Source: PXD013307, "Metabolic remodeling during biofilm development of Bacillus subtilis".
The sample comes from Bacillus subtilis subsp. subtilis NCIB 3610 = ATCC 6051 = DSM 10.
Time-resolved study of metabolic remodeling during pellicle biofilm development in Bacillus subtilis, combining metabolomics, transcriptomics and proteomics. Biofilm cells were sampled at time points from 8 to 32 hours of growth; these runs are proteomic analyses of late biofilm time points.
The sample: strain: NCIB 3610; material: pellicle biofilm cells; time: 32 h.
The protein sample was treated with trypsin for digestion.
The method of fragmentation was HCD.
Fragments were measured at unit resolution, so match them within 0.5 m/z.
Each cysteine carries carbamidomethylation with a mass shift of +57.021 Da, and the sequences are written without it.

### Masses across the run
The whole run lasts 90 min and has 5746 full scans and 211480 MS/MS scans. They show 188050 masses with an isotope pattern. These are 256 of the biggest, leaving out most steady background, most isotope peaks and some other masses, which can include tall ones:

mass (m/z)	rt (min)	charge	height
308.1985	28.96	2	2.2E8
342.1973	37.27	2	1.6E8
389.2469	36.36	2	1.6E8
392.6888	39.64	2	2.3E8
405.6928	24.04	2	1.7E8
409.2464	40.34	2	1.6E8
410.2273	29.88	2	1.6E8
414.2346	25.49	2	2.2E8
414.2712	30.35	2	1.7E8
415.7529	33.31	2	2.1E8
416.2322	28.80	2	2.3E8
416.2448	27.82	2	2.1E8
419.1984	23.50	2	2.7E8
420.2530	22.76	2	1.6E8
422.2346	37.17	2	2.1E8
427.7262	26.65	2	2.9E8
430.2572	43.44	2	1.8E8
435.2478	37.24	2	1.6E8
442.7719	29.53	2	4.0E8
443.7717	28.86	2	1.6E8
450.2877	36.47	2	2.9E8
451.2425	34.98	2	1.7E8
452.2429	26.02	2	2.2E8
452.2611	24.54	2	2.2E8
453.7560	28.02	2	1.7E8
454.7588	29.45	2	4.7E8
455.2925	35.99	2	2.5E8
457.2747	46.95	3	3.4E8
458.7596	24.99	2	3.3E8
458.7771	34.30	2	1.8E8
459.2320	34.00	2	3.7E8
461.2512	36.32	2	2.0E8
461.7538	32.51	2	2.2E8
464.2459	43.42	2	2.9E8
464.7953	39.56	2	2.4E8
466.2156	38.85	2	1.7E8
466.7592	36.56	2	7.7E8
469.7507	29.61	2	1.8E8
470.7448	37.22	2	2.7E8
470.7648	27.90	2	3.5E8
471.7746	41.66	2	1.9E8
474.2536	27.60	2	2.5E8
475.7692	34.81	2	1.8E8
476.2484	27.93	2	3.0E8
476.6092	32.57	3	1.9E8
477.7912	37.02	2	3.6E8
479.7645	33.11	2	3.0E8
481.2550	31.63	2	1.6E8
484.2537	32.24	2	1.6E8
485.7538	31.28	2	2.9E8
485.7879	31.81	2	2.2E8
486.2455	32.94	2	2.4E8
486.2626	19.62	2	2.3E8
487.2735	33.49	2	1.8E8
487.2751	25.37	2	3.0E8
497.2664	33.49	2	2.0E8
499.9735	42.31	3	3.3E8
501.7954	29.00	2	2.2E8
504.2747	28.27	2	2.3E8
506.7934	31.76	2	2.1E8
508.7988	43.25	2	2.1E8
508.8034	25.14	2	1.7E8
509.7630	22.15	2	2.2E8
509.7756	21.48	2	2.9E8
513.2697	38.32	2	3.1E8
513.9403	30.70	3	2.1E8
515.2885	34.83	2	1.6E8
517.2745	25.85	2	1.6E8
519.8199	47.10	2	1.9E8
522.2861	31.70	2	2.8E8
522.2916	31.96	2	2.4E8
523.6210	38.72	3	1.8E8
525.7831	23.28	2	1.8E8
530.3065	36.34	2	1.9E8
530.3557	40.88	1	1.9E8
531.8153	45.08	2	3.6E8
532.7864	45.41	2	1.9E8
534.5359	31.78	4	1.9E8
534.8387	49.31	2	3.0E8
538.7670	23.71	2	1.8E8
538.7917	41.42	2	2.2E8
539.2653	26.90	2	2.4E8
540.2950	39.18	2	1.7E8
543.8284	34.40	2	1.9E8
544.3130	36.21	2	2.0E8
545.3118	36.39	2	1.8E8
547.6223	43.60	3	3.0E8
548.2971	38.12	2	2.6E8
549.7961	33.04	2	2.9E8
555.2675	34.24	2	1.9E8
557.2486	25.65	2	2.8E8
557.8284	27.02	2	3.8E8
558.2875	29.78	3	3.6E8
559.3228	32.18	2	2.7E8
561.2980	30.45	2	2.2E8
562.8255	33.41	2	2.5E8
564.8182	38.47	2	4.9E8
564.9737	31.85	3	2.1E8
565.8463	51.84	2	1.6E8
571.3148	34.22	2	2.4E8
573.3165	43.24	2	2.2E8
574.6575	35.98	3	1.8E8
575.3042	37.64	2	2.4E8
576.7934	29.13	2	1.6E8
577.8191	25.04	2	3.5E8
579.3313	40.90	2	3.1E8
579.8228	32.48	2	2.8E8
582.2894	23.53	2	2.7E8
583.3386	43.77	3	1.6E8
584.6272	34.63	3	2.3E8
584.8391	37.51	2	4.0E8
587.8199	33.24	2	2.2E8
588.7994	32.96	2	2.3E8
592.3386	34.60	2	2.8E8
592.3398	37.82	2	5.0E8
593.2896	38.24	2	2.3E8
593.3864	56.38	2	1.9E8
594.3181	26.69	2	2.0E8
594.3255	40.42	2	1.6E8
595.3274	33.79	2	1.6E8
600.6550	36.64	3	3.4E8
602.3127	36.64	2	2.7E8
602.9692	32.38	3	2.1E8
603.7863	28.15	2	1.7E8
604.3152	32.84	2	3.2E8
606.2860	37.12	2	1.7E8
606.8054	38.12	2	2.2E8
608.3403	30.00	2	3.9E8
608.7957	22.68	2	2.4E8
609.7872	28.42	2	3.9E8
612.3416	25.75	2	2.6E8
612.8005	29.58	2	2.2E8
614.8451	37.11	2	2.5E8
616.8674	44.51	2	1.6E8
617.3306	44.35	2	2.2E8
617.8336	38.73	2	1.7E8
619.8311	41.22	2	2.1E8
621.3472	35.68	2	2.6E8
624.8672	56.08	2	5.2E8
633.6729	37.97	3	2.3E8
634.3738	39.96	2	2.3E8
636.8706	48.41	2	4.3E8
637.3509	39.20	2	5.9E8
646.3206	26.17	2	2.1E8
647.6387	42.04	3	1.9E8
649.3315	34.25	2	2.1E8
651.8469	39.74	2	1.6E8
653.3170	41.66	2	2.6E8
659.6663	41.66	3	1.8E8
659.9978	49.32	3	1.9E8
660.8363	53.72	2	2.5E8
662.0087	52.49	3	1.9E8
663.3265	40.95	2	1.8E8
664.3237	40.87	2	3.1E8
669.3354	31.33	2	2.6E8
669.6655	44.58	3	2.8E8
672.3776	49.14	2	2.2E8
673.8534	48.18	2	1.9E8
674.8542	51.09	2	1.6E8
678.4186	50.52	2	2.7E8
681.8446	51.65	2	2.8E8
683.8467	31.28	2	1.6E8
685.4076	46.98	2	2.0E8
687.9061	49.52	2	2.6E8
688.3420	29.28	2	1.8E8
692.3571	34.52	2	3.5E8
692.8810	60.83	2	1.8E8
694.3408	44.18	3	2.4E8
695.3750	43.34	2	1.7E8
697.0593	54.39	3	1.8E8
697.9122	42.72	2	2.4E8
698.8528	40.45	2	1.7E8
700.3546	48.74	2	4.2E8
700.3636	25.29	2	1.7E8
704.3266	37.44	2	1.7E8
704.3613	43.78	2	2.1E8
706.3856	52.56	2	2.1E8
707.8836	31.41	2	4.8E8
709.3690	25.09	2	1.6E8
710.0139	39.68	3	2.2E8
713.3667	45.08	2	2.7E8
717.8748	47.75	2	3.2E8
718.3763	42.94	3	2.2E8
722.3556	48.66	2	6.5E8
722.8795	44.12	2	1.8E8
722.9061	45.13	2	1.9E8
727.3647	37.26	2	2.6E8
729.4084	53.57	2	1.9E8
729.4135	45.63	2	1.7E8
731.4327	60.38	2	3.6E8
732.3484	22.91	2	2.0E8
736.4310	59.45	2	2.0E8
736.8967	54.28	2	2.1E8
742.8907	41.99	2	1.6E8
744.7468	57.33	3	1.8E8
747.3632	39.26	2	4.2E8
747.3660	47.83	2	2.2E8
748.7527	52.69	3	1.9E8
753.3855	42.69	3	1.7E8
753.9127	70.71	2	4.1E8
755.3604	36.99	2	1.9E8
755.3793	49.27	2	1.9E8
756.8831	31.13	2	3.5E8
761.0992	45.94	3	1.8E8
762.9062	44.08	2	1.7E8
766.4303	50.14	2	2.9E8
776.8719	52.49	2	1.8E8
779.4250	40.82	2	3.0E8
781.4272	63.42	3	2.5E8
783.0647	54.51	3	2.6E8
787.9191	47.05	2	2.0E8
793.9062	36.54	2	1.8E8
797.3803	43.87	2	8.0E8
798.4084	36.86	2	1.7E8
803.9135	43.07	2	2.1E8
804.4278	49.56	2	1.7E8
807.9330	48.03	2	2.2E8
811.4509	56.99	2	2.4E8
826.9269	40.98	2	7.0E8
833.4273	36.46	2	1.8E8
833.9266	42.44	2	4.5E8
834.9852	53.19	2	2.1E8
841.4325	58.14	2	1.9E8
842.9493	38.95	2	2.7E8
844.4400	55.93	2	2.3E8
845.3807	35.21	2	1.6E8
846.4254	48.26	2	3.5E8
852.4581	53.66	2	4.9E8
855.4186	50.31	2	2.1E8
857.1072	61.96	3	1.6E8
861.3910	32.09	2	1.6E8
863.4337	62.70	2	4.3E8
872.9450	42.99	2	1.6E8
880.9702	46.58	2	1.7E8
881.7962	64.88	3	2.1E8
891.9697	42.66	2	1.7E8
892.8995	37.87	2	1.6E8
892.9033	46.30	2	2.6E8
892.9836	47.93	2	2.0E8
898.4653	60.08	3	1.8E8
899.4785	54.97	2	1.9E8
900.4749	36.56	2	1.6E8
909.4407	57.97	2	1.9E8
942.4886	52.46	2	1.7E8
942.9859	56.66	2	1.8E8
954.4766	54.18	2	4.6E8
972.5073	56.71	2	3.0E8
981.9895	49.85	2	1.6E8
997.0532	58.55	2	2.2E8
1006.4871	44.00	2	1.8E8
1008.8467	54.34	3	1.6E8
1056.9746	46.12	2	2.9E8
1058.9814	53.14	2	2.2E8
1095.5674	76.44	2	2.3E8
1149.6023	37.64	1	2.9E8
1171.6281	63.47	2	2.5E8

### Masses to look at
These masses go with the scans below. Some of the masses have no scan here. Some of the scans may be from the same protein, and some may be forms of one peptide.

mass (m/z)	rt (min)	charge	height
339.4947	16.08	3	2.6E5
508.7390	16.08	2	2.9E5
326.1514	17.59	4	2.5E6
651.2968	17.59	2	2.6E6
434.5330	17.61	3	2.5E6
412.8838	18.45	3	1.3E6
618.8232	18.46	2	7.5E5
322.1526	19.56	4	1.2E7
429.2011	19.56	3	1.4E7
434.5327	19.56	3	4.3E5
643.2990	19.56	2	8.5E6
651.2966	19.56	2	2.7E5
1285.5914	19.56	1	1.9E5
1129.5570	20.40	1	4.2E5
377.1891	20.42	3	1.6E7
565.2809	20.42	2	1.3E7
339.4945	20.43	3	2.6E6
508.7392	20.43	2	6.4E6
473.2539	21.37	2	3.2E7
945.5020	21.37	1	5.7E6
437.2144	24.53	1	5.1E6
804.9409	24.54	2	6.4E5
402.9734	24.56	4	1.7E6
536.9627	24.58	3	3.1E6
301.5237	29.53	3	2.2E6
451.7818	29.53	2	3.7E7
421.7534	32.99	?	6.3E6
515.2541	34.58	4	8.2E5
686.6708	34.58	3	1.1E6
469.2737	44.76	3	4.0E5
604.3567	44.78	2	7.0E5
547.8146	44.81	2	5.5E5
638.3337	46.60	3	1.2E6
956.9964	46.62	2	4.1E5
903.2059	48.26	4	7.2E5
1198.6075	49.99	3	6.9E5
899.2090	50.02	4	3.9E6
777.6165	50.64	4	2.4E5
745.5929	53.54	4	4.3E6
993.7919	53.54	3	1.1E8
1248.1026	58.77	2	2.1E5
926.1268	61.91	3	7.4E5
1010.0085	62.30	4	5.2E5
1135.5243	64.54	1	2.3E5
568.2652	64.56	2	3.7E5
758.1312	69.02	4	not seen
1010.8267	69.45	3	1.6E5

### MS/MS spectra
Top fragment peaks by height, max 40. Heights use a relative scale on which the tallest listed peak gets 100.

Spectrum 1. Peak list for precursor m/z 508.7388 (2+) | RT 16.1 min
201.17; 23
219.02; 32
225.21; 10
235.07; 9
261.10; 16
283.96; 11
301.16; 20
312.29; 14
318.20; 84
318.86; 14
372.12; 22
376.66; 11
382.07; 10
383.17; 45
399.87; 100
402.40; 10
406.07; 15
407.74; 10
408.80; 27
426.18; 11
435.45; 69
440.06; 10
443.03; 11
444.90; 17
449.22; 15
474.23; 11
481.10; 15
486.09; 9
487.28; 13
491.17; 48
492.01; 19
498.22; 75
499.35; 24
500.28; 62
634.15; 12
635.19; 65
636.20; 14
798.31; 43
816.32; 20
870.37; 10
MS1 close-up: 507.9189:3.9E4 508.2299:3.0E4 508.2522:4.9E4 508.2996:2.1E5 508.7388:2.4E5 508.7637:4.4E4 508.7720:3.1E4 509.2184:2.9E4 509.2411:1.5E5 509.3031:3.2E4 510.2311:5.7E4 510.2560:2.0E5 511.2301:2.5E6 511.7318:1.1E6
Proposed sequence: FAYHDAHR, 0.99
Assigned peaks: 219.02 = b2, 318.20 = y5^2, 382.07 = b3, 383.17 = y3, 399.87 = y6^2, 435.45 = y7^2, 498.22 = y4, 499.35 = y4 iso1, 634.15 = b5, 635.19 = y5, 636.20 = y5 iso1, 798.31 = y6

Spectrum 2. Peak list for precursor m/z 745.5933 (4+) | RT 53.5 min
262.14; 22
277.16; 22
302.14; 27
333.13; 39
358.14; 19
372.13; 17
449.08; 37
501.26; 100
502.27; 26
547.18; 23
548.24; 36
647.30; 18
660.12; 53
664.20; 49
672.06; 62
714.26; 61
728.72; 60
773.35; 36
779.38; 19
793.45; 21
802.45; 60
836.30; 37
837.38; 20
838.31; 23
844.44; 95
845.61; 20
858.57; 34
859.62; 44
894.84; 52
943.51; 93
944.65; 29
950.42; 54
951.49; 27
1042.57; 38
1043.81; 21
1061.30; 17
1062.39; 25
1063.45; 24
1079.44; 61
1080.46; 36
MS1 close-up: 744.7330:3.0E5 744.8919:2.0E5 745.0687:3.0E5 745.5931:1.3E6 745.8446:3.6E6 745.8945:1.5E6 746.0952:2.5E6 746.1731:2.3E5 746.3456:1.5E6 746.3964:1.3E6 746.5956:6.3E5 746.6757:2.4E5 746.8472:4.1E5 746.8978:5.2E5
Proposed sequence: IAGENPDYHTEDLFNAIENGDYPAWK, 0.90
Assigned peaks: 333.13 = y2, 501.26 = y4, 502.27 = y4 iso1, 647.30 = y5-NH3, 664.20 = y5, 672.06 = b12^2, 728.72 = b13^2, 779.38 = y6, 836.30 = y7, 837.38 = y7 iso1, 894.84 = b16^2, 950.42 = y8, 951.49 = y8 iso1, 1062.39 = y9-NH3, 1079.44 = y9, 1080.46 = y9 iso1

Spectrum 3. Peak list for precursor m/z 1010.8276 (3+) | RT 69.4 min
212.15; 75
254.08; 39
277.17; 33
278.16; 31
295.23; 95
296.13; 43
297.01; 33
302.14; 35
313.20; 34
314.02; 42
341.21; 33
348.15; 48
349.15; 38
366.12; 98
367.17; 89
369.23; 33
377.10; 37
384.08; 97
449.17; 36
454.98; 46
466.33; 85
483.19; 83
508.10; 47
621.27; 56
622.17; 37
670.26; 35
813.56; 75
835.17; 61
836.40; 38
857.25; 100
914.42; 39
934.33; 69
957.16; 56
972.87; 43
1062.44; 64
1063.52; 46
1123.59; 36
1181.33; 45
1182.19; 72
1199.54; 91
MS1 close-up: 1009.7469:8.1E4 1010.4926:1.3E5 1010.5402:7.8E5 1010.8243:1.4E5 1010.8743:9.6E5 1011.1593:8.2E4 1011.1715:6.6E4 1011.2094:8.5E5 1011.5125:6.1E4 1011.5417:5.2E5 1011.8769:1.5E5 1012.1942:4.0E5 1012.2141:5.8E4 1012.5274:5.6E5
Proposed sequence: NPTAVWDFWSLSPESLHQVTILMSDR picked at isotope +1, 0.65; NPTAVWDFWSLSPESLHQ(+0.98)VTILMSDR, 0.05; other, 0.30
The 1 Da shift has two readings: isotope or deamidation.
Assigned peaks, taking the likeliest candidate: 212.15 = b2, 366.12 = b4-H2O, 377.10 = y3, 384.08 = b4, 483.19 = b5, 508.10 = y4, 621.27 = y5, 813.56 = y14^2, 857.25 = y15^2, 934.33 = y8, 957.16 = y17^2, 1062.44 = y9, 1063.52 = y9 iso1, 1123.59 = y19^2, 1181.33 = y20^2, 1199.54 = y10

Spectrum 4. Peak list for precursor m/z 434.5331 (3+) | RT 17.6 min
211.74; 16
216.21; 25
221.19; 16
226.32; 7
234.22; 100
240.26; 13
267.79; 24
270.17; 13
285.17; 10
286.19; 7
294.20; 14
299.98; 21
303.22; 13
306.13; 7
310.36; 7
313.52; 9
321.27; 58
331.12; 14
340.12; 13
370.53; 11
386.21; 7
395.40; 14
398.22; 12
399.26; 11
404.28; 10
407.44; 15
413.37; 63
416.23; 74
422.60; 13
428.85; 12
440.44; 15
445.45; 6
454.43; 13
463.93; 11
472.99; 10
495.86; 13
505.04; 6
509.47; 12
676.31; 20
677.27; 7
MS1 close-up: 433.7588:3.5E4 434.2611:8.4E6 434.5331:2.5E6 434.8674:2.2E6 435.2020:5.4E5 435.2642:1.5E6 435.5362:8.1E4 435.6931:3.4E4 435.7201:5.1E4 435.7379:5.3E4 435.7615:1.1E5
Proposed sequence: HM(+15.99)HGFGSHTFK, 0.99
Assigned peaks: 211.74 = b3^2, 226.32 = y6^3, 240.26 = b4^2, 285.17 = b2, 294.20 = y2, 310.36 = y5^2, 340.12 = y9^3, 395.40 = y3, 428.85 = p-H2O^3, 445.45 = b8-H2O^2, 454.43 = b8^2, 505.04 = b9^2, 509.47 = y9^2, 676.31 = y6, 677.27 = y6 iso1

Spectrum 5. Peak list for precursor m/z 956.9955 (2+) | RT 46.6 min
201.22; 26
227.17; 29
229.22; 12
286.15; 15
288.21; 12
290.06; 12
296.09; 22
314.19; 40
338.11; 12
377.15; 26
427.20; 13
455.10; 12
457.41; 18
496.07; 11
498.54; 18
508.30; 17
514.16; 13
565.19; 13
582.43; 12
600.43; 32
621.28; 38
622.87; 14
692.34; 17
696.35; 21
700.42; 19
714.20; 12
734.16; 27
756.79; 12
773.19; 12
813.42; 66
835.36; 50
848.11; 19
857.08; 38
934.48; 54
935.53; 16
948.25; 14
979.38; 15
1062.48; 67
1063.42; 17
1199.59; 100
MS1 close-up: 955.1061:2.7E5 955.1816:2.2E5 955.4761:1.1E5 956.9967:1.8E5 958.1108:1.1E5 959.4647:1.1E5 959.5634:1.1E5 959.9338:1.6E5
Proposed sequence: SLSPESLHQVTILMSDR, 0.99
Assigned peaks: 201.22 = b2, 288.21 = b3, 290.06 = y2, 377.15 = y3, 496.07 = b5-H2O, 508.30 = y4, 514.16 = b5, 600.43 = y10^2, 621.28 = y5, 696.35 = b7-H2O, 700.42 = y12^2, 714.20 = b7, 734.16 = y6, 813.42 = y14^2, 835.36 = y7, 848.11 = y15-H2O^2, 857.08 = y15^2, 934.48 = y8, 935.53 = y8 iso1, 948.25 = p-H2O^2, 979.38 = b9, 1062.48 = y9, 1063.42 = y9 iso1, 1199.59 = y10

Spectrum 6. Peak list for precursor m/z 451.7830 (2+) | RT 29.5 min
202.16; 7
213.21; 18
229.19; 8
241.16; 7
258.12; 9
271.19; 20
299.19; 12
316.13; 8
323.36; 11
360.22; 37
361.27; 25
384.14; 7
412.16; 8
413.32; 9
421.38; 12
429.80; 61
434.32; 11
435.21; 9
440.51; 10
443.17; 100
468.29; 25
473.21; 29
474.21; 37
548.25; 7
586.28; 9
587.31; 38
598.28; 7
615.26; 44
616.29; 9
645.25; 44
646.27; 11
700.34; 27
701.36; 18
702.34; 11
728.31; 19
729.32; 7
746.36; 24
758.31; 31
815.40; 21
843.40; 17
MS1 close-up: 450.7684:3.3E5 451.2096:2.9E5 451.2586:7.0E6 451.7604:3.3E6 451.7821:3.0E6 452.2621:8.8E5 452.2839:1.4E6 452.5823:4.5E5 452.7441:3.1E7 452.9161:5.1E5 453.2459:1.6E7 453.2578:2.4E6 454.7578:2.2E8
Proposed sequence: RTPLFIR, 0.99
Assigned peaks: 241.16 = b2-NH3, 258.12 = b2, 271.19 = y2-NH3, 323.36 = y5^2, 435.21 = y3, 443.17 = p-H2O^2, 468.29 = b4, 548.25 = y4, 598.28 = b5-NH3, 615.26 = b5, 616.29 = b5 iso1, 645.25 = y5, 646.27 = y5 iso1, 700.34 = a6, 728.31 = b6, 746.36 = y6

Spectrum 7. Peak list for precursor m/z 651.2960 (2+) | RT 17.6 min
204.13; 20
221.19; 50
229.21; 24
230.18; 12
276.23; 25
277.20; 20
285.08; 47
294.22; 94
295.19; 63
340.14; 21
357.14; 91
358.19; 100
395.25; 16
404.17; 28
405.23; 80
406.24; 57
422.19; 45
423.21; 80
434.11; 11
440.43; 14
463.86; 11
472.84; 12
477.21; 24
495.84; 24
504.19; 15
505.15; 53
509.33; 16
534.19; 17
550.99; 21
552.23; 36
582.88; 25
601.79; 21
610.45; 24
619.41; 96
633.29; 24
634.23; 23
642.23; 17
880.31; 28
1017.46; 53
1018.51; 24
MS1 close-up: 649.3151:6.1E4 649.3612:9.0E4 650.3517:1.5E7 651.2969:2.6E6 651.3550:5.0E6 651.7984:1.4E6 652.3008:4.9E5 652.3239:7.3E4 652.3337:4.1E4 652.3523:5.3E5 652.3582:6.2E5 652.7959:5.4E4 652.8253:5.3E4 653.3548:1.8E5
Same neutral mass as scan 4, at another charge and at about the same time. The peaks in common include that scan's b2, y2, y3 and y9^2.
Proposed sequence: HM(+15.99)HGFGSHTFK, 0.99
Assigned peaks: 276.23 = y2-H2O, 285.08 = b2, 294.22 = y2, 395.25 = y3, 404.17 = b3-H2O, 422.19 = b3, 509.33 = y9^2, 582.88 = y10^2, 619.41 = y5, 642.23 = p-H2O^2, 880.31 = y8, 1017.46 = y9, 1018.51 = y9 iso1

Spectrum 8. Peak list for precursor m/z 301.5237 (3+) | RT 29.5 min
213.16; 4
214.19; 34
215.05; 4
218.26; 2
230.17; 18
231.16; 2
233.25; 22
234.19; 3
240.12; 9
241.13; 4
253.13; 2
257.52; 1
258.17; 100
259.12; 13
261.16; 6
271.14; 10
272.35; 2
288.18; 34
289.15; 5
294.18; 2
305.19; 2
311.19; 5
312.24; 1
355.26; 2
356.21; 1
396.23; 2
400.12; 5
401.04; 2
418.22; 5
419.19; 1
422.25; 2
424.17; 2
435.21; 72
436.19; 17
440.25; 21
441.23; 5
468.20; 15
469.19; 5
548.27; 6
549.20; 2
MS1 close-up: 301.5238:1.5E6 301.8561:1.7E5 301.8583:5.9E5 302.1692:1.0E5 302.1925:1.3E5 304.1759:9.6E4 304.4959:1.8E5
The same neutral mass as scan 6, at another charge and at about the same time. The peaks in common include scan 6's b2, b4, y3 and y4.
Proposed sequence: RTPLFIR, 0.95
Assigned peaks: 230.17 = a2, 240.12 = b2-H2O, 258.17 = b2, 271.14 = y2-NH3, 288.18 = y2, 355.26 = b3, 418.22 = y3-NH3, 419.19 = y3-NH3 iso1, 435.21 = y3, 436.19 = y3 iso1, 468.20 = b4, 469.19 = b4 iso1, 548.27 = y4, 549.20 = y4 iso1

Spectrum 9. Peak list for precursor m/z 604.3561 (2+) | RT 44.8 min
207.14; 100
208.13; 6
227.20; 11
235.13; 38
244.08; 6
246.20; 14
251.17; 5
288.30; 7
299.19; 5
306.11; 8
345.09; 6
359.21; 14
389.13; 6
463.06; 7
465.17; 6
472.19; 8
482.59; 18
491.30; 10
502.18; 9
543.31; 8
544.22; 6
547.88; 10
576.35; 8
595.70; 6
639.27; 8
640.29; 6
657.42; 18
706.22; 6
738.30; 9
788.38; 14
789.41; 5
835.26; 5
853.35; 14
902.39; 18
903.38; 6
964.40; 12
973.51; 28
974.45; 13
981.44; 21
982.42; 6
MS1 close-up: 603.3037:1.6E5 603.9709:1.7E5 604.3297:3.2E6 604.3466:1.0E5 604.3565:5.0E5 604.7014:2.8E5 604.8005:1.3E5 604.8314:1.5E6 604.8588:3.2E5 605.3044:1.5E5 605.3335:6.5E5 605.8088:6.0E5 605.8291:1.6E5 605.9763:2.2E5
Proposed sequence: LIQDVHLLEK, 0.99
Assigned peaks: 227.20 = b2, 389.13 = y3, 491.30 = y8^2, 502.18 = y4, 547.88 = y9^2, 639.27 = y5, 706.22 = b6, 738.30 = y6, 853.35 = y7, 964.40 = y8-NH3, 981.44 = y8, 982.42 = y8 iso1

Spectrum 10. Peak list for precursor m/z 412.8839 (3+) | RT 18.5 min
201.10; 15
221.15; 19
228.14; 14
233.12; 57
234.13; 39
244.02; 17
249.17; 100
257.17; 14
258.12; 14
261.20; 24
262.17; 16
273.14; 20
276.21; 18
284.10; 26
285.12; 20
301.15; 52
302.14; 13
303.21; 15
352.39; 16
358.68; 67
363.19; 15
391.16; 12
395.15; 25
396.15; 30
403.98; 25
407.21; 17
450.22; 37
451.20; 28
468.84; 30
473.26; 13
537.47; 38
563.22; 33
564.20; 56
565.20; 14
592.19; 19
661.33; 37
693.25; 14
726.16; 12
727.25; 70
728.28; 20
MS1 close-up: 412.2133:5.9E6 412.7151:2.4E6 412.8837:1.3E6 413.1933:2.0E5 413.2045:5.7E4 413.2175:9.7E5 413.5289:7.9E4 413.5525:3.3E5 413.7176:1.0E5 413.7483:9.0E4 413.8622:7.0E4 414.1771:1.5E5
Proposed sequence: YHFKTEQGVK, 0.99
Assigned peaks: 228.14 = y2-H2O, 273.14 = a2, 301.15 = b2, 303.21 = y3, 358.68 = y9^3, 403.98 = b6^2, 407.21 = p-H2O^3, 468.84 = y8^2, 537.47 = y9^2, 661.33 = y6

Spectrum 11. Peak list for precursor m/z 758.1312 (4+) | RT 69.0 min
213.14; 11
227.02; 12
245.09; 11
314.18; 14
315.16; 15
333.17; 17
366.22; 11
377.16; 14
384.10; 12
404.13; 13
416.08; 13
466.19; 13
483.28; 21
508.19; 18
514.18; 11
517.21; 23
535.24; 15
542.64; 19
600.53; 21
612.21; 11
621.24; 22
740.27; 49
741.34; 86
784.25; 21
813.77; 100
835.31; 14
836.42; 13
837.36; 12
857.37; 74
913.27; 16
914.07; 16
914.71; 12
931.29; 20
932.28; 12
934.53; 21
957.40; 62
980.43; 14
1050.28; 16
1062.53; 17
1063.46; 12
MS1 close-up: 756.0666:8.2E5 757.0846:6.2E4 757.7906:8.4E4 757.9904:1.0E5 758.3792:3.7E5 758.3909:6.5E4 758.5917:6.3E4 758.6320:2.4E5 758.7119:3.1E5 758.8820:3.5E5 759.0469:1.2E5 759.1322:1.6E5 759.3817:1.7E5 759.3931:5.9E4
Relative to scan 5, this peptide measures about 1116.52 Da heavier. The peaks in common include scan 5's y4, y5, y7, y8, y9, y10^2, y14^2 and y15^2.
Proposed sequence: NPTAVWDFWSLSPESLHQVTILMSDR, 0.99
Assigned peaks: 366.22 = b4-H2O, 377.16 = y3, 384.10 = b4, 466.19 = b5-NH3 or b8^2, 483.28 = b5, 508.19 = y4, 600.53 = y10^2, 621.24 = y5, 784.25 = b7, 813.77 = y14^2, 835.31 = y7, 857.37 = y15^2, 913.27 = y16^2 or b8-H2O, 931.29 = b8, 932.28 = b8 iso1, 934.53 = y8, 957.40 = y17^2, 1050.28 = y18^2, 1062.53 = y9, 1063.46 = y9 iso1

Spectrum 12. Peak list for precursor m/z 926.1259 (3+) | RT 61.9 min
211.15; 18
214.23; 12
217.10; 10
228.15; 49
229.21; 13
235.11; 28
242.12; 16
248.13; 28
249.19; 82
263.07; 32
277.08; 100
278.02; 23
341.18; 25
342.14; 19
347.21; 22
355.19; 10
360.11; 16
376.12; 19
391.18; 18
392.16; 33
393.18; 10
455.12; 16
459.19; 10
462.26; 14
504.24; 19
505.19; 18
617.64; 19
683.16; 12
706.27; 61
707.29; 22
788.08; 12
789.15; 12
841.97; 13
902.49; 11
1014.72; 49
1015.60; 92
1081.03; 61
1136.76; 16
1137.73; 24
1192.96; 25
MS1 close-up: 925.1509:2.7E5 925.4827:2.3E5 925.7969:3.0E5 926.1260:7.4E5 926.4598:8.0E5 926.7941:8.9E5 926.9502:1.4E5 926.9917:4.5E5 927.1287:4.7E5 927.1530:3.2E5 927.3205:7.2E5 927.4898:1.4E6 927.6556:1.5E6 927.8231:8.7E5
Proposed sequence: LYVQIMPLEDAN(+0.98)TYRFDPFDVTK, 0.65; LYVQIMPLEDANTYRFDPFDVTK picked at isotope +1, 0.05; other, 0.30
The 1 Da shift has two readings: isotope or deamidation.
Assigned peaks, taking the likeliest candidate: 248.13 = y2, 249.19 = a2, 277.08 = b2, 347.21 = y3, 376.12 = b3, 462.26 = y4, 504.24 = b4, 706.27 = y6, 707.29 = y6 iso1, 788.08 = y13^2, 1014.72 = y17^2

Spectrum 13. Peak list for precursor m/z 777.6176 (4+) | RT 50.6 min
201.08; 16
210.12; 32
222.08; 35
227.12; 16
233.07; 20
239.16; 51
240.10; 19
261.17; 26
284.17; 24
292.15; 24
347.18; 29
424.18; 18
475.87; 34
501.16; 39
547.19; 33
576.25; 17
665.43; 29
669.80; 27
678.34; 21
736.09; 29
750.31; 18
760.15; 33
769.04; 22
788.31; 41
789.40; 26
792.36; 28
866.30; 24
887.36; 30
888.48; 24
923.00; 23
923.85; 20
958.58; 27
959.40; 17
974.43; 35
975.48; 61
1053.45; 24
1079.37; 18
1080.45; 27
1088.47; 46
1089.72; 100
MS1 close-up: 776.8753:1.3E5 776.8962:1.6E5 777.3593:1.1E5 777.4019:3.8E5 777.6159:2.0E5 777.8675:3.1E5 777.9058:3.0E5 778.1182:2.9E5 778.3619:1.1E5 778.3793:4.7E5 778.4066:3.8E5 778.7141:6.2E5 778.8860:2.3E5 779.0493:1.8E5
Relative to scan 2, the neutral mass is about 128.10 Da heavier. The peaks in common include scan 2's y4. Moved by the same mass, divided by the ion's charge: scan 2's b12^2 to 736.09 (b13^2 here), b13^2 to 792.36 (b14^2 here), b16^2 to 958.58 (b17^2 here).
Proposed sequence: KIAGENPDYHTEDLFNAIENGDYPAWK, 0.90
Assigned peaks: 475.87 = y8^2, 501.16 = y4, 678.34 = b12^2, 736.09 = b13^2, 792.36 = b14^2, 866.30 = b15^2, 923.00 = b16^2, 958.58 = b17^2, 1079.37 = y9 or b19^2

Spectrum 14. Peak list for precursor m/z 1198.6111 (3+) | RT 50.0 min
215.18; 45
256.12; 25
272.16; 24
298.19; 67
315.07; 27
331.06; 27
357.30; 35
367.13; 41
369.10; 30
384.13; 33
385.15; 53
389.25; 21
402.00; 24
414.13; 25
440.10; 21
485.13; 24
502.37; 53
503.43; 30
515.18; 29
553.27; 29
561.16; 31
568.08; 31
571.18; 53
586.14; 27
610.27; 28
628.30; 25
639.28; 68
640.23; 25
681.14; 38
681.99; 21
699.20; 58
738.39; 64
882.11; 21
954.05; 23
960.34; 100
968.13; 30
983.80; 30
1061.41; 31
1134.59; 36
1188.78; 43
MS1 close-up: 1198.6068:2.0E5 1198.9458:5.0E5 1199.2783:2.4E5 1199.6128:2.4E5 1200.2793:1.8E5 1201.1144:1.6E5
Relative to scan 9, the neutral mass is about 2386.11 Da heavier. Recurring here: scan 9's y3, y4, y5 and y6.
Proposed sequence: LTTSWGAPVGDNQNSMTAGSRGPTLIQDVHLLEK, 0.60; other, 0.40
Assigned peaks: 215.18 = b2, 298.19 = b3-H2O, 385.15 = b4-H2O, 389.25 = y3, 502.37 = y4, 628.30 = b6-H2O, 639.28 = y5, 640.23 = y5 iso1, 738.39 = y6, 882.11 = y16^2, 968.13 = y18^2, 983.80 = y28^3, 1134.59 = y21^2 or b23-H2O^2

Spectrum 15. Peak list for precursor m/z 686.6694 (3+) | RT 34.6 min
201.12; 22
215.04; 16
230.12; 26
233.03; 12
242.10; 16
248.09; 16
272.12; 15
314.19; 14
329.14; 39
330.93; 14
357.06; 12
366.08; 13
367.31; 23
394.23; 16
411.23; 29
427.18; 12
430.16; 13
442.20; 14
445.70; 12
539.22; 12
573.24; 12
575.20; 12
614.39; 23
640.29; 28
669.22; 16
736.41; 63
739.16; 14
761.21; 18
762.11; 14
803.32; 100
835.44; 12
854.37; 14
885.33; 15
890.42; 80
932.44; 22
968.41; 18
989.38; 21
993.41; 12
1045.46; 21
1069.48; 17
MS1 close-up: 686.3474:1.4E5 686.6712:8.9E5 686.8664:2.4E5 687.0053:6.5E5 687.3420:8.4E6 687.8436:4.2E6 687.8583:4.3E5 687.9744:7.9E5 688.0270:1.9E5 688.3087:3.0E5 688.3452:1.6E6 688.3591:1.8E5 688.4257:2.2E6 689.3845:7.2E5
Proposed sequence: GAGAHGYFEVTNDVTKYTK, 0.99
Assigned peaks: 230.12 = y2-H2O, 248.09 = y2, 394.23 = b5 or y3-NH3, 411.23 = y3, 445.70 = b9^2, 539.22 = y4, 640.29 = y5, 761.21 = b8, 854.37 = y7, 890.42 = b9, 968.41 = y8, 989.38 = b10, 1069.48 = y9

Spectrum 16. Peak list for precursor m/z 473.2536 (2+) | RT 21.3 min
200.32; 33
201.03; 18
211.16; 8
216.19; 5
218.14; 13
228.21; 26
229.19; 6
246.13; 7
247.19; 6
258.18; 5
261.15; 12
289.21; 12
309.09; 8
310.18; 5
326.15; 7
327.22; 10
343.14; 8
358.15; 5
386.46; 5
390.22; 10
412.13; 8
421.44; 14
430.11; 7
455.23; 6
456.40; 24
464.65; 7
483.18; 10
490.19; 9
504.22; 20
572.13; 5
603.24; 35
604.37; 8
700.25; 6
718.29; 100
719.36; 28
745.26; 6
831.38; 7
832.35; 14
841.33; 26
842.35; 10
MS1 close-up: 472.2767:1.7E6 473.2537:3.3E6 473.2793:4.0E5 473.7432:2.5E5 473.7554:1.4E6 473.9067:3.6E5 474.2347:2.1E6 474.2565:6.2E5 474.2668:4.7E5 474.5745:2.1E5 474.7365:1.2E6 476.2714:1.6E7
Proposed sequence: NLDVNTAAK, 0.99
Assigned peaks: 200.32 = a2 or y2-H2O, 201.03 = y2-NH3, 211.16 = b2-NH3, 218.14 = y2, 228.21 = b2, 289.21 = y3, 326.15 = b3-NH3, 343.14 = b3, 390.22 = y4, 504.22 = y5, 603.24 = y6, 604.37 = y6 iso1, 718.29 = y7, 719.36 = y7 iso1, 831.38 = y8

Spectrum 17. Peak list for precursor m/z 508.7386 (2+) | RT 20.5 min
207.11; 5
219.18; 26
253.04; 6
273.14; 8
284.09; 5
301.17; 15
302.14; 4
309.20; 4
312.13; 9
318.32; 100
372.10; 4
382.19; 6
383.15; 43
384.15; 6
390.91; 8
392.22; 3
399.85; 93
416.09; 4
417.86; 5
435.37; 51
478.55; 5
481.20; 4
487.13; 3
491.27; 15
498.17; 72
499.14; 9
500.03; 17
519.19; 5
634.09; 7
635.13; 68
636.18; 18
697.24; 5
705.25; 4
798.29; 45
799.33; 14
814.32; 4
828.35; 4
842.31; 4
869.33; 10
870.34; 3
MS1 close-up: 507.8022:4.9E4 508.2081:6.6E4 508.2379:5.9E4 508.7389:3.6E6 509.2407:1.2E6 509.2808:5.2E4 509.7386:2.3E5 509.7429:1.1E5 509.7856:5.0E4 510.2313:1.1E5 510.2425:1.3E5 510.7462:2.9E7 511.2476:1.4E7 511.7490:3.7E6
Same precursor as scan 1, but 4 min later. Recurring here: that scan's b5, y3, y4, y5, y5^2, y6, y6^2 and y7^2.
Proposed sequence: FAYHDAHR, 0.99
Assigned peaks: 219.18 = b2, 312.13 = y2, 318.32 = y5^2, 382.19 = b3, 383.15 = y3, 384.15 = y3 iso1, 399.85 = y6^2, 435.37 = y7^2, 481.20 = y4-NH3, 491.27 = a4, 498.17 = y4, 499.14 = y4 iso1, 519.19 = b4, 634.09 = b5, 635.13 = y5, 636.18 = y5 iso1, 705.25 = b6, 798.29 = y6, 799.33 = y6 iso1, 814.32 = a7, 842.31 = b7, 869.33 = y7, 870.34 = y7 iso1

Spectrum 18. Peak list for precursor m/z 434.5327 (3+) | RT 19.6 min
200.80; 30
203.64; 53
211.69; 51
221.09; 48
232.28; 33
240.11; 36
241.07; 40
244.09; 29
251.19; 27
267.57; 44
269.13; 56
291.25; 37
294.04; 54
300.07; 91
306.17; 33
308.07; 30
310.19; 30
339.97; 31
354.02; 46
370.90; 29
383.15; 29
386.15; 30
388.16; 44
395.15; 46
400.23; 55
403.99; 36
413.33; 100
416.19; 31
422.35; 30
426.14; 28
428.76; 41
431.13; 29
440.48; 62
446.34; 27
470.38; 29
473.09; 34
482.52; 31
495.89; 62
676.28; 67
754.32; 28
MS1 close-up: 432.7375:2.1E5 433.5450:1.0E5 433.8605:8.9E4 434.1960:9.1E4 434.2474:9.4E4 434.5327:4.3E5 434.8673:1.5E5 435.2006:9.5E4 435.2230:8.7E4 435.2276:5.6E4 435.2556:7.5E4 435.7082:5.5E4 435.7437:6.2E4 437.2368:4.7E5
The same precursor as scan 4, but 2 min later. Recurring here: scan 4's b3^2, b4^2, y2, y3, y5^2, y6 and y9^3.
Proposed sequence: HM(+15.99)HGFGSHTFK, 0.99
Assigned peaks: 211.69 = b3^2, 240.11 = b4^2, 294.04 = y2, 310.19 = y5^2, 339.97 = y9^3, 386.15 = b7^2 or b10^3, 395.15 = y3, 428.76 = p-H2O^3, 676.28 = y6

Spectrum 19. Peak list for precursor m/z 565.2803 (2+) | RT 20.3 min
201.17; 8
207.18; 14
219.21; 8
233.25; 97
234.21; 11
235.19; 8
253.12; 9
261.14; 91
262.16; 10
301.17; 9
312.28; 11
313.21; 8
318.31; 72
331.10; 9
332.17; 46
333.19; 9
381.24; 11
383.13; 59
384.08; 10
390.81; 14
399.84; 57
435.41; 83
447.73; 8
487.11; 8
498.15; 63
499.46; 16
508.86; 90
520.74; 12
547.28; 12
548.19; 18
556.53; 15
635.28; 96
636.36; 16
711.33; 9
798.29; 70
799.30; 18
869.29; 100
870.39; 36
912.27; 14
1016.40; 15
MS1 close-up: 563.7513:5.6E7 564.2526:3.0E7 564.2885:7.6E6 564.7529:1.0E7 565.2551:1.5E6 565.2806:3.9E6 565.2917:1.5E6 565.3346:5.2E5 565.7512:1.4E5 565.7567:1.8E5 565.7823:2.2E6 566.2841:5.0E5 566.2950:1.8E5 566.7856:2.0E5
Relative to scan 1, the neutral mass is about 113.08 Da heavier. Recurring here: scan 1's y3, y4, y5, y5^2, y6, y6^2 and y7^2. Shifted by that mass: scan 1's b2 to 332.17 (b3 here).
Proposed sequence: LFAYHDAHR, 0.99
Assigned peaks: 261.14 = b2, 312.28 = y2, 318.31 = y5^2, 332.17 = b3, 383.13 = y3, 384.08 = y3 iso1, 390.81 = y6-H2O^2, 399.84 = y6^2, 435.41 = y7^2, 498.15 = y4, 508.86 = y8^2, 556.53 = p-H2O^2, 635.28 = y5, 636.36 = y5 iso1, 798.29 = y6, 799.30 = y6 iso1, 869.29 = y7, 870.39 = y7 iso1, 1016.40 = y8

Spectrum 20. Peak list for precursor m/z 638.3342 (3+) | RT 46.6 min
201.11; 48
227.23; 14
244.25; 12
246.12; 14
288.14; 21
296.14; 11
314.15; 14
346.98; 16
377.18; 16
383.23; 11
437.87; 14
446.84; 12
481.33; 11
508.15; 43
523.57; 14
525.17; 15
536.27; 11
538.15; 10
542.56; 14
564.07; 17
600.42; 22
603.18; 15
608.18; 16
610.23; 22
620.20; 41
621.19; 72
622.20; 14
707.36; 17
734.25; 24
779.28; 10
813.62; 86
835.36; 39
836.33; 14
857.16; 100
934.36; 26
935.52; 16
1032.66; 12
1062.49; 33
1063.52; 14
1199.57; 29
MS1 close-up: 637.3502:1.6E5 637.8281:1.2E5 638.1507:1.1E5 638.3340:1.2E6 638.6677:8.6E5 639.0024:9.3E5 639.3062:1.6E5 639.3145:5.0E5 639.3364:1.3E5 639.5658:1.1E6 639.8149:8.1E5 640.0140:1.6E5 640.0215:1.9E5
Same neutral mass as scan 5, in a different charge state and at about the same time. Recurring here: scan 5's y6, y7, y8, y9, y10, y10^2, y14^2 and y15^2.
Proposed sequence: SLSPESLHQVTILMSDR, 0.99
Assigned peaks: 201.11 = b2, 288.14 = b3, 377.18 = y3, 481.33 = b9-H2O^2, 508.15 = y4, 542.56 = y14^3, 600.42 = y10^2, 621.19 = y5, 622.20 = y5 iso1, 734.25 = y6, 813.62 = y14^2, 835.36 = y7, 836.33 = y7 iso1, 857.16 = y15^2, 934.36 = y8, 935.52 = y8 iso1, 1062.49 = y9, 1063.52 = y9 iso1, 1199.57 = y10

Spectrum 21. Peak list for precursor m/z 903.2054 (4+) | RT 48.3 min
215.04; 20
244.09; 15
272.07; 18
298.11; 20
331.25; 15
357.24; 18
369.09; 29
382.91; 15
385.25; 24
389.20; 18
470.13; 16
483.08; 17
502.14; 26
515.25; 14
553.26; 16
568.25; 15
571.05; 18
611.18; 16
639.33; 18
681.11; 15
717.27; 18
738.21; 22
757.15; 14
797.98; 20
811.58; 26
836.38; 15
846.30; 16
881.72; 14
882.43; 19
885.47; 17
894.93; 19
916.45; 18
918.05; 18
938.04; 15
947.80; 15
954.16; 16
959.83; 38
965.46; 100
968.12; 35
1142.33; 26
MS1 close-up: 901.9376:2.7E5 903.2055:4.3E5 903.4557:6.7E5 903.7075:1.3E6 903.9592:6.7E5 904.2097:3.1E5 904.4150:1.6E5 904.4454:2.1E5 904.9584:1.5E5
Against scan 9, this peptide measures about 2402.09 Da heavier. Shared peaks include that scan's y3, y4 and y5.
Proposed sequence: LTTSWGAPVGDNQNSM(+15.99)TAGSRGPTLIQDVHLLEK, 0.90
Assigned peaks: 215.04 = b2, 298.11 = b3-H2O, 389.20 = y3, 502.14 = y4, 639.33 = y5, 717.27 = b7, 836.38 = y7-NH3, 965.46 = y27^3, 968.12 = y18^2, 1142.33 = y21^2 or b23-H2O^2

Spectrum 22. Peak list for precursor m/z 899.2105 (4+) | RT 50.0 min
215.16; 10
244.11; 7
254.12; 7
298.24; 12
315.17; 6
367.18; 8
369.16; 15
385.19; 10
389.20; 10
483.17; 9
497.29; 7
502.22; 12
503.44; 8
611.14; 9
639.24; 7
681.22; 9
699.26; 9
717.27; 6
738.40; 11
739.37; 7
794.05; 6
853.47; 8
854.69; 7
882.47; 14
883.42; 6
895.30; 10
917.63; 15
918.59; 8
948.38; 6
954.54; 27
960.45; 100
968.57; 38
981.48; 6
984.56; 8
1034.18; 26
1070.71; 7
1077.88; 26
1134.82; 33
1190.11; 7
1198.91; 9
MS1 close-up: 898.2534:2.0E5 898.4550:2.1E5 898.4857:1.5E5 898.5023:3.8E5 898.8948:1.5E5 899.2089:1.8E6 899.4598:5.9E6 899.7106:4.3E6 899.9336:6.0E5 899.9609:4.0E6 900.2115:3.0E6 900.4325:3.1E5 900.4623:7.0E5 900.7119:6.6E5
Compared with scan 21, the neutral mass is about 15.98 Da lighter. The peaks in common include that scan's b2, b7, y3, y4 and y5.
Proposed sequence: LTTSWGAPVGDNQNSMTAGSRGPTLIQDVHLLEK, 0.90
Assigned peaks: 215.16 = b2, 298.24 = b3-H2O, 385.19 = b4-H2O, 389.20 = y3, 502.22 = y4, 639.24 = y5, 699.26 = b7-H2O, 717.27 = b7, 738.40 = y6, 739.37 = y6 iso1, 853.47 = y7, 882.47 = y16^2, 917.63 = y17^2, 981.48 = y8

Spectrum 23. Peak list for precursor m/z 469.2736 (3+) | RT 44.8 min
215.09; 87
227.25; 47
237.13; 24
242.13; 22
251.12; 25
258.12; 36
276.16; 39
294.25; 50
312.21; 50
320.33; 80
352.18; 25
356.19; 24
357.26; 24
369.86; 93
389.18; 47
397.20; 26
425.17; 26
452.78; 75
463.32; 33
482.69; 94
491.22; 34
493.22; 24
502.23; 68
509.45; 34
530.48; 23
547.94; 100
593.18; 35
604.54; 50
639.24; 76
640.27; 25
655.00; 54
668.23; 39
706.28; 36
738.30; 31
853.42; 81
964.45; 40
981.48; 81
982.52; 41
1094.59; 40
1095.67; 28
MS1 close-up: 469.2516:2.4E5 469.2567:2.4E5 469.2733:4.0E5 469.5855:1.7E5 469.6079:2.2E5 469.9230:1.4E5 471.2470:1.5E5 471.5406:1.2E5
Compared with scan 9, this peptide measures about 198.10 Da heavier. The two peak together, so the shorter may have broken off the longer in the ion source. Recurring here: scan 9's y3, y4, y5, y6, y7, y8, y8^2 and y9^2. Moved by the same mass: that scan's b2 to 425.17 (b4 here).
Proposed sequence: PTLIQDVHLLEK, 0.99
Assigned peaks: 276.16 = y2, 312.21 = b3, 320.33 = y5^2, 369.86 = y6^2, 389.18 = y3, 397.20 = a4 or y10-H2O^3, 425.17 = b4, 452.78 = b8^2, 463.32 = p-H2O^3, 491.22 = y8^2, 502.23 = y4, 509.45 = b9^2, 547.94 = y9^2, 604.54 = y10^2, 639.24 = y5, 640.27 = y5 iso1, 655.00 = y11^2, 668.23 = b6, 738.30 = y6, 853.42 = y7, 981.48 = y8, 982.52 = y8 iso1, 1094.59 = y9, 1095.67 = y9 iso1

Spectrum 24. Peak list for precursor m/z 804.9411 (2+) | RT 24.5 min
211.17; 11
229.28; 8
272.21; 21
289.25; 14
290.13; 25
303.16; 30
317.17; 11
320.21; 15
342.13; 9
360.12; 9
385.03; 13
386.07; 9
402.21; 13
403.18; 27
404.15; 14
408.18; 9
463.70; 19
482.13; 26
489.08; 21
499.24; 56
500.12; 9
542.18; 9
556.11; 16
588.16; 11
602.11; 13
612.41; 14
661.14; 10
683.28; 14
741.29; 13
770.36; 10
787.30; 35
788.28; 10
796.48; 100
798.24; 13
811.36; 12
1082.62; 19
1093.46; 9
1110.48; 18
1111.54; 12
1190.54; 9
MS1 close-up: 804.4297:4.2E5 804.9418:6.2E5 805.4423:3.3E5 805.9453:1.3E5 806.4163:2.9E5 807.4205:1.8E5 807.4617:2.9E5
Proposed sequence: YRVGANHQALPINR, 0.99
Assigned peaks: 289.25 = y2, 303.16 = b2-NH3, 320.21 = b2, 402.21 = y3 or b3-NH3, 463.70 = b8^2, 482.13 = y4-NH3, 499.24 = y4, 500.12 = y4 iso1, 612.41 = y5, 661.14 = b6, 683.28 = y6, 770.36 = a7, 798.24 = b7, 811.36 = y7, 1093.46 = b10-NH3, 1110.48 = b10, 1111.54 = b10 iso1, 1190.54 = y11

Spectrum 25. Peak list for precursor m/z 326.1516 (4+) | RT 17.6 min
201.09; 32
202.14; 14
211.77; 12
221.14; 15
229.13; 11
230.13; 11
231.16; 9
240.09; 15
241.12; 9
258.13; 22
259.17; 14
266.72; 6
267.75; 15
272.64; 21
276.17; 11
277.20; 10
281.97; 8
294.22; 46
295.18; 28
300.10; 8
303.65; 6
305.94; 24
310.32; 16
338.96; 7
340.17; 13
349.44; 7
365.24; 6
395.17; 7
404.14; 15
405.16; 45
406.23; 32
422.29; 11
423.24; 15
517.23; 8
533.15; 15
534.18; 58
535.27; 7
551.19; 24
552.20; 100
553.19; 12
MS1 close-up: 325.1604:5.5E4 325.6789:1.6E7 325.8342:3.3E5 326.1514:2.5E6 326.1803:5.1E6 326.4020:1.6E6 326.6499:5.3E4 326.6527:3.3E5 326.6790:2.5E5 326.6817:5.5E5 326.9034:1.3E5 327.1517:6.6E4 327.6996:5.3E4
Same neutral mass as scan 7, at another charge and at about the same time. The peaks in common include scan 7's b3, y2 and y3.
Proposed sequence: HM(+15.99)HGFGSHTFK, 0.99
Assigned peaks: 211.77 = b3^2, 240.09 = b4^2, 266.72 = y4^2, 276.17 = y2-H2O, 294.22 = y2, 310.32 = y5^2, 338.96 = y6^2, 395.17 = y3, 422.29 = b3

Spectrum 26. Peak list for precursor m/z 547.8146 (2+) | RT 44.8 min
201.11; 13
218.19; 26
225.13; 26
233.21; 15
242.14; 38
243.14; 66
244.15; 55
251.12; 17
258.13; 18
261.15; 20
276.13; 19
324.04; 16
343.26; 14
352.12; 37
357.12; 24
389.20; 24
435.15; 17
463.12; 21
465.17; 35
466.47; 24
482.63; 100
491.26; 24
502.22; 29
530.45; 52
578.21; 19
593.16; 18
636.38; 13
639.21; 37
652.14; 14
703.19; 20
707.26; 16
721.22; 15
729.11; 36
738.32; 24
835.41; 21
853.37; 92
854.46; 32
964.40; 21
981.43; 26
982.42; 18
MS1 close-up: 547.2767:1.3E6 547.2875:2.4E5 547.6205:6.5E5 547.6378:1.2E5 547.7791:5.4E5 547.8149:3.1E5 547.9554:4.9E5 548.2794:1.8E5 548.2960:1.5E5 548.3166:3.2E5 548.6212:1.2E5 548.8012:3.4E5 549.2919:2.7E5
Relative to scan 9, this peptide measures about 113.08 Da lighter. Recurring here: that scan's y3, y4, y5, y6, y7, y8 and y8^2. Moved by the same mass: scan 9's b6 to 593.16 (b5 here).
Proposed sequence: IQDVHLLEK, 0.99
Assigned peaks: 225.13 = b2-NH3, 242.14 = b2, 258.13 = y2-H2O, 276.13 = y2, 357.12 = b3, 389.20 = y3, 491.26 = y8^2, 502.22 = y4, 593.16 = b5, 639.21 = y5, 738.32 = y6, 835.41 = y7-H2O, 853.37 = y7, 854.46 = y7 iso1, 964.40 = y8-NH3, 981.43 = y8, 982.42 = y8 iso1

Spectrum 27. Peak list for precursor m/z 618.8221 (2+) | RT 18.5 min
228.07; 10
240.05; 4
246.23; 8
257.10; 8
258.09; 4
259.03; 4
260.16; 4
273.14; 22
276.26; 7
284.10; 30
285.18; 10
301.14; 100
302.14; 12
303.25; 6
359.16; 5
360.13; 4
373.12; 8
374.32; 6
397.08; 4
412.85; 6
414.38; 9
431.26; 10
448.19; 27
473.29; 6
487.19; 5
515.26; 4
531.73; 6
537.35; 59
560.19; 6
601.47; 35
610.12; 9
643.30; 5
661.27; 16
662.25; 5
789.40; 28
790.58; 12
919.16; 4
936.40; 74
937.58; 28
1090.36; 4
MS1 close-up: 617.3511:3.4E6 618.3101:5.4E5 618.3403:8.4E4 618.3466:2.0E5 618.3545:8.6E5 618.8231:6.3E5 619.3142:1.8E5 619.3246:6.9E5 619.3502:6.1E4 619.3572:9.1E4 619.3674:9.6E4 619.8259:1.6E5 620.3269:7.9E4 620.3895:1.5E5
The same neutral mass as scan 10, at another charge and at about the same time. The peaks in common include scan 10's b2, y6 and y9^2.
Proposed sequence: YHFKTEQGVK, 0.99
Assigned peaks: 228.07 = y2-H2O, 246.23 = y2, 273.14 = a2, 284.10 = b2-NH3, 301.14 = b2, 414.38 = y4-NH3, 431.26 = y4, 448.19 = b3, 537.35 = y9^2, 560.19 = y5, 610.12 = p-H2O^2, 643.30 = y6-H2O, 661.27 = y6, 662.25 = y6 iso1, 789.40 = y7, 790.58 = y7 iso1, 936.40 = y8, 937.58 = y8 iso1, 1090.36 = b9

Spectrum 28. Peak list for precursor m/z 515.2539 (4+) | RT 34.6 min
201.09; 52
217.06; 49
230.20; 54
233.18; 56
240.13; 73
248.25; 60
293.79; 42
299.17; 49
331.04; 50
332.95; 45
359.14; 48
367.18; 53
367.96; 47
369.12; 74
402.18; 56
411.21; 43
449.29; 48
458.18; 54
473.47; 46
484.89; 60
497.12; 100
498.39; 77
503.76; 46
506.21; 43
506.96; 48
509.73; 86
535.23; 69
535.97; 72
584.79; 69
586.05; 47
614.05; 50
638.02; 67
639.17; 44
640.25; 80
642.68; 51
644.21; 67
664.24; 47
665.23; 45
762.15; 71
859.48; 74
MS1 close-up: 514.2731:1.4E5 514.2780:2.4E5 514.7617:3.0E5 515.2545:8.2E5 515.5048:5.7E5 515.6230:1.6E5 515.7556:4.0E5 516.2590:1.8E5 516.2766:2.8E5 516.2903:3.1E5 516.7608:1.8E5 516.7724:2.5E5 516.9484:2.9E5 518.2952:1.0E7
Same neutral mass as scan 15, in a different charge state and at about the same time. The peaks in common include that scan's y2, y3 and y5.
Proposed sequence: GAGAHGYFEVTNDVTKYTK, 0.99
Assigned peaks: 248.25 = y2, 411.21 = y3, 535.23 = y9^2, 584.79 = y10^2, 614.05 = b7, 640.25 = y5

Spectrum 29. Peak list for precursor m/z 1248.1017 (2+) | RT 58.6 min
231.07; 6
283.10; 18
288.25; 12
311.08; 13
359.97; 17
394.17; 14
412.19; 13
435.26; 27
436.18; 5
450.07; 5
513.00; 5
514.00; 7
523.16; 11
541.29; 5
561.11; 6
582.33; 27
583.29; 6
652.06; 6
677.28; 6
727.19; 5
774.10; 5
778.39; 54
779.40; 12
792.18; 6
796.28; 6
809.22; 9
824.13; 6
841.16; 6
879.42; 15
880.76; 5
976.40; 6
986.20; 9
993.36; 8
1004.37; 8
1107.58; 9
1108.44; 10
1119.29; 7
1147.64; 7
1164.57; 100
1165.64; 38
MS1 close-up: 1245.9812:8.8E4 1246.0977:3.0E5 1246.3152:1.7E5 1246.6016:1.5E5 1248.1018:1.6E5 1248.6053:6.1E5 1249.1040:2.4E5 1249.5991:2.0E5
Proposed sequence: FYTEEGNYDIVGNNTPVFFIR, 0.99
Assigned peaks: 283.10 = a2, 288.25 = y2, 311.08 = b2, 394.17 = b3-H2O, 412.19 = b3, 435.26 = y3, 436.18 = y3 iso1, 523.16 = b4-H2O, 541.29 = b4, 582.33 = y4, 583.29 = y4 iso1, 727.19 = b6, 778.39 = y6, 779.40 = y6 iso1, 824.13 = b7-NH3, 841.16 = b7, 879.42 = y7, 986.20 = b8-H2O, 993.36 = y8, 1004.37 = b8, 1107.58 = y9, 1119.29 = b9, 1147.64 = y10-NH3, 1164.57 = y10, 1165.64 = y10 iso1

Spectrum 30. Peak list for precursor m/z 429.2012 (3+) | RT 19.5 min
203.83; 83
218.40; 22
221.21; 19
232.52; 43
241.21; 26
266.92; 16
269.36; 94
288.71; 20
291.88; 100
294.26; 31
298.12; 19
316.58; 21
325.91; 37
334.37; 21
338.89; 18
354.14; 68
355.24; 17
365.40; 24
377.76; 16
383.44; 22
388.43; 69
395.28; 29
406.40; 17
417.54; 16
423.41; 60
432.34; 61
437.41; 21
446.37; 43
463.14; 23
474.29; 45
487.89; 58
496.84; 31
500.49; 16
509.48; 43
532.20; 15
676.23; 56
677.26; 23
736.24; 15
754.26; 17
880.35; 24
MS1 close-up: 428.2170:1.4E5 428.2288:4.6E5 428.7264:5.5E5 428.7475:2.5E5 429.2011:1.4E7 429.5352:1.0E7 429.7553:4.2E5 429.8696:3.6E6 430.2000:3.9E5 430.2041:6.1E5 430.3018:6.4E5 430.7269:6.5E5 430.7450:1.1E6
Relative to scan 18, the neutral mass is about 15.99 Da lighter. The peaks in common include that scan's y2, y3 and y6. Shifted by that mass, divided by the ion's charge: scan 18's b3^2 to 203.83.
Proposed sequence: HMHGFGSHTFK, 0.99
Assigned peaks: 203.83 = b3^2, 241.21 = a2, 266.92 = y4^2, 294.26 = y2, 298.12 = b8^3, 334.37 = b6^2, 338.89 = y6^2, 377.76 = b7^2, 395.28 = y3, 423.41 = p-H2O^3, 437.41 = b8-H2O^2, 446.37 = b8^2, 463.14 = b4, 487.89 = b9-H2O^2, 496.84 = b9^2, 509.48 = y9^2, 532.20 = y4, 676.23 = y6, 677.26 = y6 iso1, 736.24 = b7-H2O, 754.26 = b7, 880.35 = y8

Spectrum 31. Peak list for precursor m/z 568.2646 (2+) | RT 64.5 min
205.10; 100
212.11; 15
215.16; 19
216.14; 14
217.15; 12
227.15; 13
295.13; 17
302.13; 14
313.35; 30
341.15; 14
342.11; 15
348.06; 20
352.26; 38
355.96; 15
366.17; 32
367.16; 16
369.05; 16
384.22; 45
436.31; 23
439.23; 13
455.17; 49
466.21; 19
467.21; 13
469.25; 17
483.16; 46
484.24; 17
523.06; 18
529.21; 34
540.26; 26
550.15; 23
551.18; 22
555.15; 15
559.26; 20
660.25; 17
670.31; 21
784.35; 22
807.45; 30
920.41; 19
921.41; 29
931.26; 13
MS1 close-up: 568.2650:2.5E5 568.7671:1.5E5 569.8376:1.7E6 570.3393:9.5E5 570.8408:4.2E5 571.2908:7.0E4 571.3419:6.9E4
Relative to scan 11, the neutral mass is about 1893.98 Da lighter. Recurring here: that scan's b4, b5, b7 and b8.
Proposed sequence: NPTAVWDFW, 0.99
Assigned peaks: 205.10 = y1, 212.11 = b2, 295.13 = b3-H2O, 313.35 = b3, 352.26 = y2, 366.17 = b4-H2O, 384.22 = b4, 466.21 = b5-NH3, 483.16 = b5, 484.24 = b5 iso1, 559.26 = p-H2O^2, 784.35 = b7, 931.26 = b8

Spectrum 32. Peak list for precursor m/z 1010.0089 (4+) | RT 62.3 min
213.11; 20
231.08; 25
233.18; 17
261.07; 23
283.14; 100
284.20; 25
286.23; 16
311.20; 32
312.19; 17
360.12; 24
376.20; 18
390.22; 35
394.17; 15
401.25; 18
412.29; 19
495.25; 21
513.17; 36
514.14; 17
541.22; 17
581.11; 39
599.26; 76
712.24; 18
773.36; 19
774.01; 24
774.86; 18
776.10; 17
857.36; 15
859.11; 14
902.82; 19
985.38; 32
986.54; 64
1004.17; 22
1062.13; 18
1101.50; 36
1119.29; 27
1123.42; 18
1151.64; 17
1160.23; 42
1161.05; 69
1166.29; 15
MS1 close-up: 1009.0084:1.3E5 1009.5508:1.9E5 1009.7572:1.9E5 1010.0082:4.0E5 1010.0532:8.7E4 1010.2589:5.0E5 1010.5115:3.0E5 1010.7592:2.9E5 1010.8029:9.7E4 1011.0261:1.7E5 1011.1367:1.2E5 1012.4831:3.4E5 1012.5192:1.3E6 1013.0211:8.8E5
Proposed sequence: FYTEEGNYDIVGNNTPVFFIRDAIKFPDFIHTQK picked at isotope +1, 0.85; other, 0.15
Assigned peaks: 283.14 = a2, 311.20 = b2, 376.20 = y3, 394.17 = b3-H2O, 495.25 = y4-H2O, 513.17 = y4, 541.22 = b4, 773.36 = y6, 774.01 = y19^3, 985.38 = y8, 1004.17 = b8, 1062.13 = y17^2, 1119.29 = b9, 1160.23 = y19^2, 1161.05 = b20^2

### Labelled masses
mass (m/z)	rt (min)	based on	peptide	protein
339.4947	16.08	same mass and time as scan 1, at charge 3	FAYHDAHR	katA
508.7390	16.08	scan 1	FAYHDAHR	katA
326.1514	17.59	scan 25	HM(+15.99)HGFGSHTFK	katA
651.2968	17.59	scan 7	HM(+15.99)HGFGSHTFK	katA
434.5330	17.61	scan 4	HM(+15.99)HGFGSHTFK	katA
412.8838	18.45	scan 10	YHFKTEQGVK	katA
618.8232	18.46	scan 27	YHFKTEQGVK	katA
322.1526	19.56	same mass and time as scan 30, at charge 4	HMHGFGSHTFK	katA
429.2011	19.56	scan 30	HMHGFGSHTFK	katA
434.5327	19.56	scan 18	HM(+15.99)HGFGSHTFK	katA
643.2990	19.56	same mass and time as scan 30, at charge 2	HMHGFGSHTFK	katA
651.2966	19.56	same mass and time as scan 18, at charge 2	HM(+15.99)HGFGSHTFK	katA
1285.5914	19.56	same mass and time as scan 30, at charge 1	HMHGFGSHTFK	katA
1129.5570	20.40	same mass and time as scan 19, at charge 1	LFAYHDAHR	katA
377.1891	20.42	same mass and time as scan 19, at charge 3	LFAYHDAHR	katA
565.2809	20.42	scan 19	LFAYHDAHR	katA
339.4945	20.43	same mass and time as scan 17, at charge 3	FAYHDAHR	katA
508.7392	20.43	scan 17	FAYHDAHR	katA
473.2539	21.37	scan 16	NLDVNTAAK	katA
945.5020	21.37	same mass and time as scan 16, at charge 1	NLDVNTAAK	katA
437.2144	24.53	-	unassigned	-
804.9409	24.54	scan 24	YRVGANHQALPINR	katA
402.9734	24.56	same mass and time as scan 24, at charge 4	YRVGANHQALPINR	katA
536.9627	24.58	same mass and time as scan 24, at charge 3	YRVGANHQALPINR	katA
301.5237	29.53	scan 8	RTPLFIR	katA
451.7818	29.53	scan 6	RTPLFIR	katA
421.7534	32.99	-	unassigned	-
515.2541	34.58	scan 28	GAGAHGYFEVTNDVTKYTK	katA
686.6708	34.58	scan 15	GAGAHGYFEVTNDVTKYTK	katA
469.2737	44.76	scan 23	PTLIQDVHLLEK	katA
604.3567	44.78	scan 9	LIQDVHLLEK	katA
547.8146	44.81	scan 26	IQDVHLLEK	katA
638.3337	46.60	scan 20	SLSPESLHQVTILMSDR	katA
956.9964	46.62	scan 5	SLSPESLHQVTILMSDR	katA
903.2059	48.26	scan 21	LTTSWGAPVGDNQNSM(+15.99)TAGSRGPTLIQDVHLLEK	katA
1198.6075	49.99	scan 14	LTTSWGAPVGDNQNSMTAGSRGPTLIQDVHLLEK (uncertain)	katA, if the peptide is right
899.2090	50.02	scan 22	LTTSWGAPVGDNQNSMTAGSRGPTLIQDVHLLEK	katA
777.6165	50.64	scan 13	KIAGENPDYHTEDLFNAIENGDYPAWK	katA
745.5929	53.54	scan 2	IAGENPDYHTEDLFNAIENGDYPAWK	katA
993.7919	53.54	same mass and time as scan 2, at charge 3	IAGENPDYHTEDLFNAIENGDYPAWK	katA
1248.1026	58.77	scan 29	FYTEEGNYDIVGNNTPVFFIR	katA
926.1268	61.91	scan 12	LYVQIMPLEDAN(+0.98)TYRFDPFDVTK (uncertain)	katA, if the peptide is right
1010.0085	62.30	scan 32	FYTEEGNYDIVGNNTPVFFIRDAIKFPDFIHTQK picked at isotope +1	katA
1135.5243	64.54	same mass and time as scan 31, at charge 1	NPTAVWDFW	katA
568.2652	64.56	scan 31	NPTAVWDFW	katA
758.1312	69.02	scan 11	NPTAVWDFWSLSPESLHQVTILMSDR	katA
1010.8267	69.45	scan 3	NPTAVWDFWSLSPESLHQVTILMSDR picked at isotope +1 (uncertain)	katA, if the peptide is right

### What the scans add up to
- Scans 1, 2, 4, 5, 6, 7, 8, 9, 10, 11, 13, 15, 16, 17, 18, 19, 20, 21, 22, 23, 24, 25, 26, 27, 28, 29, 30, 31 and 32: 19 peptides of Vegetative catalase (katA, P26901). These scans cover residues 6-39, 57-75, 85-91, 115-148, 157-182, 190-200, 213-257 and 334-356 of its 483 residues. Scans 3, 12 and 14 may belong here too.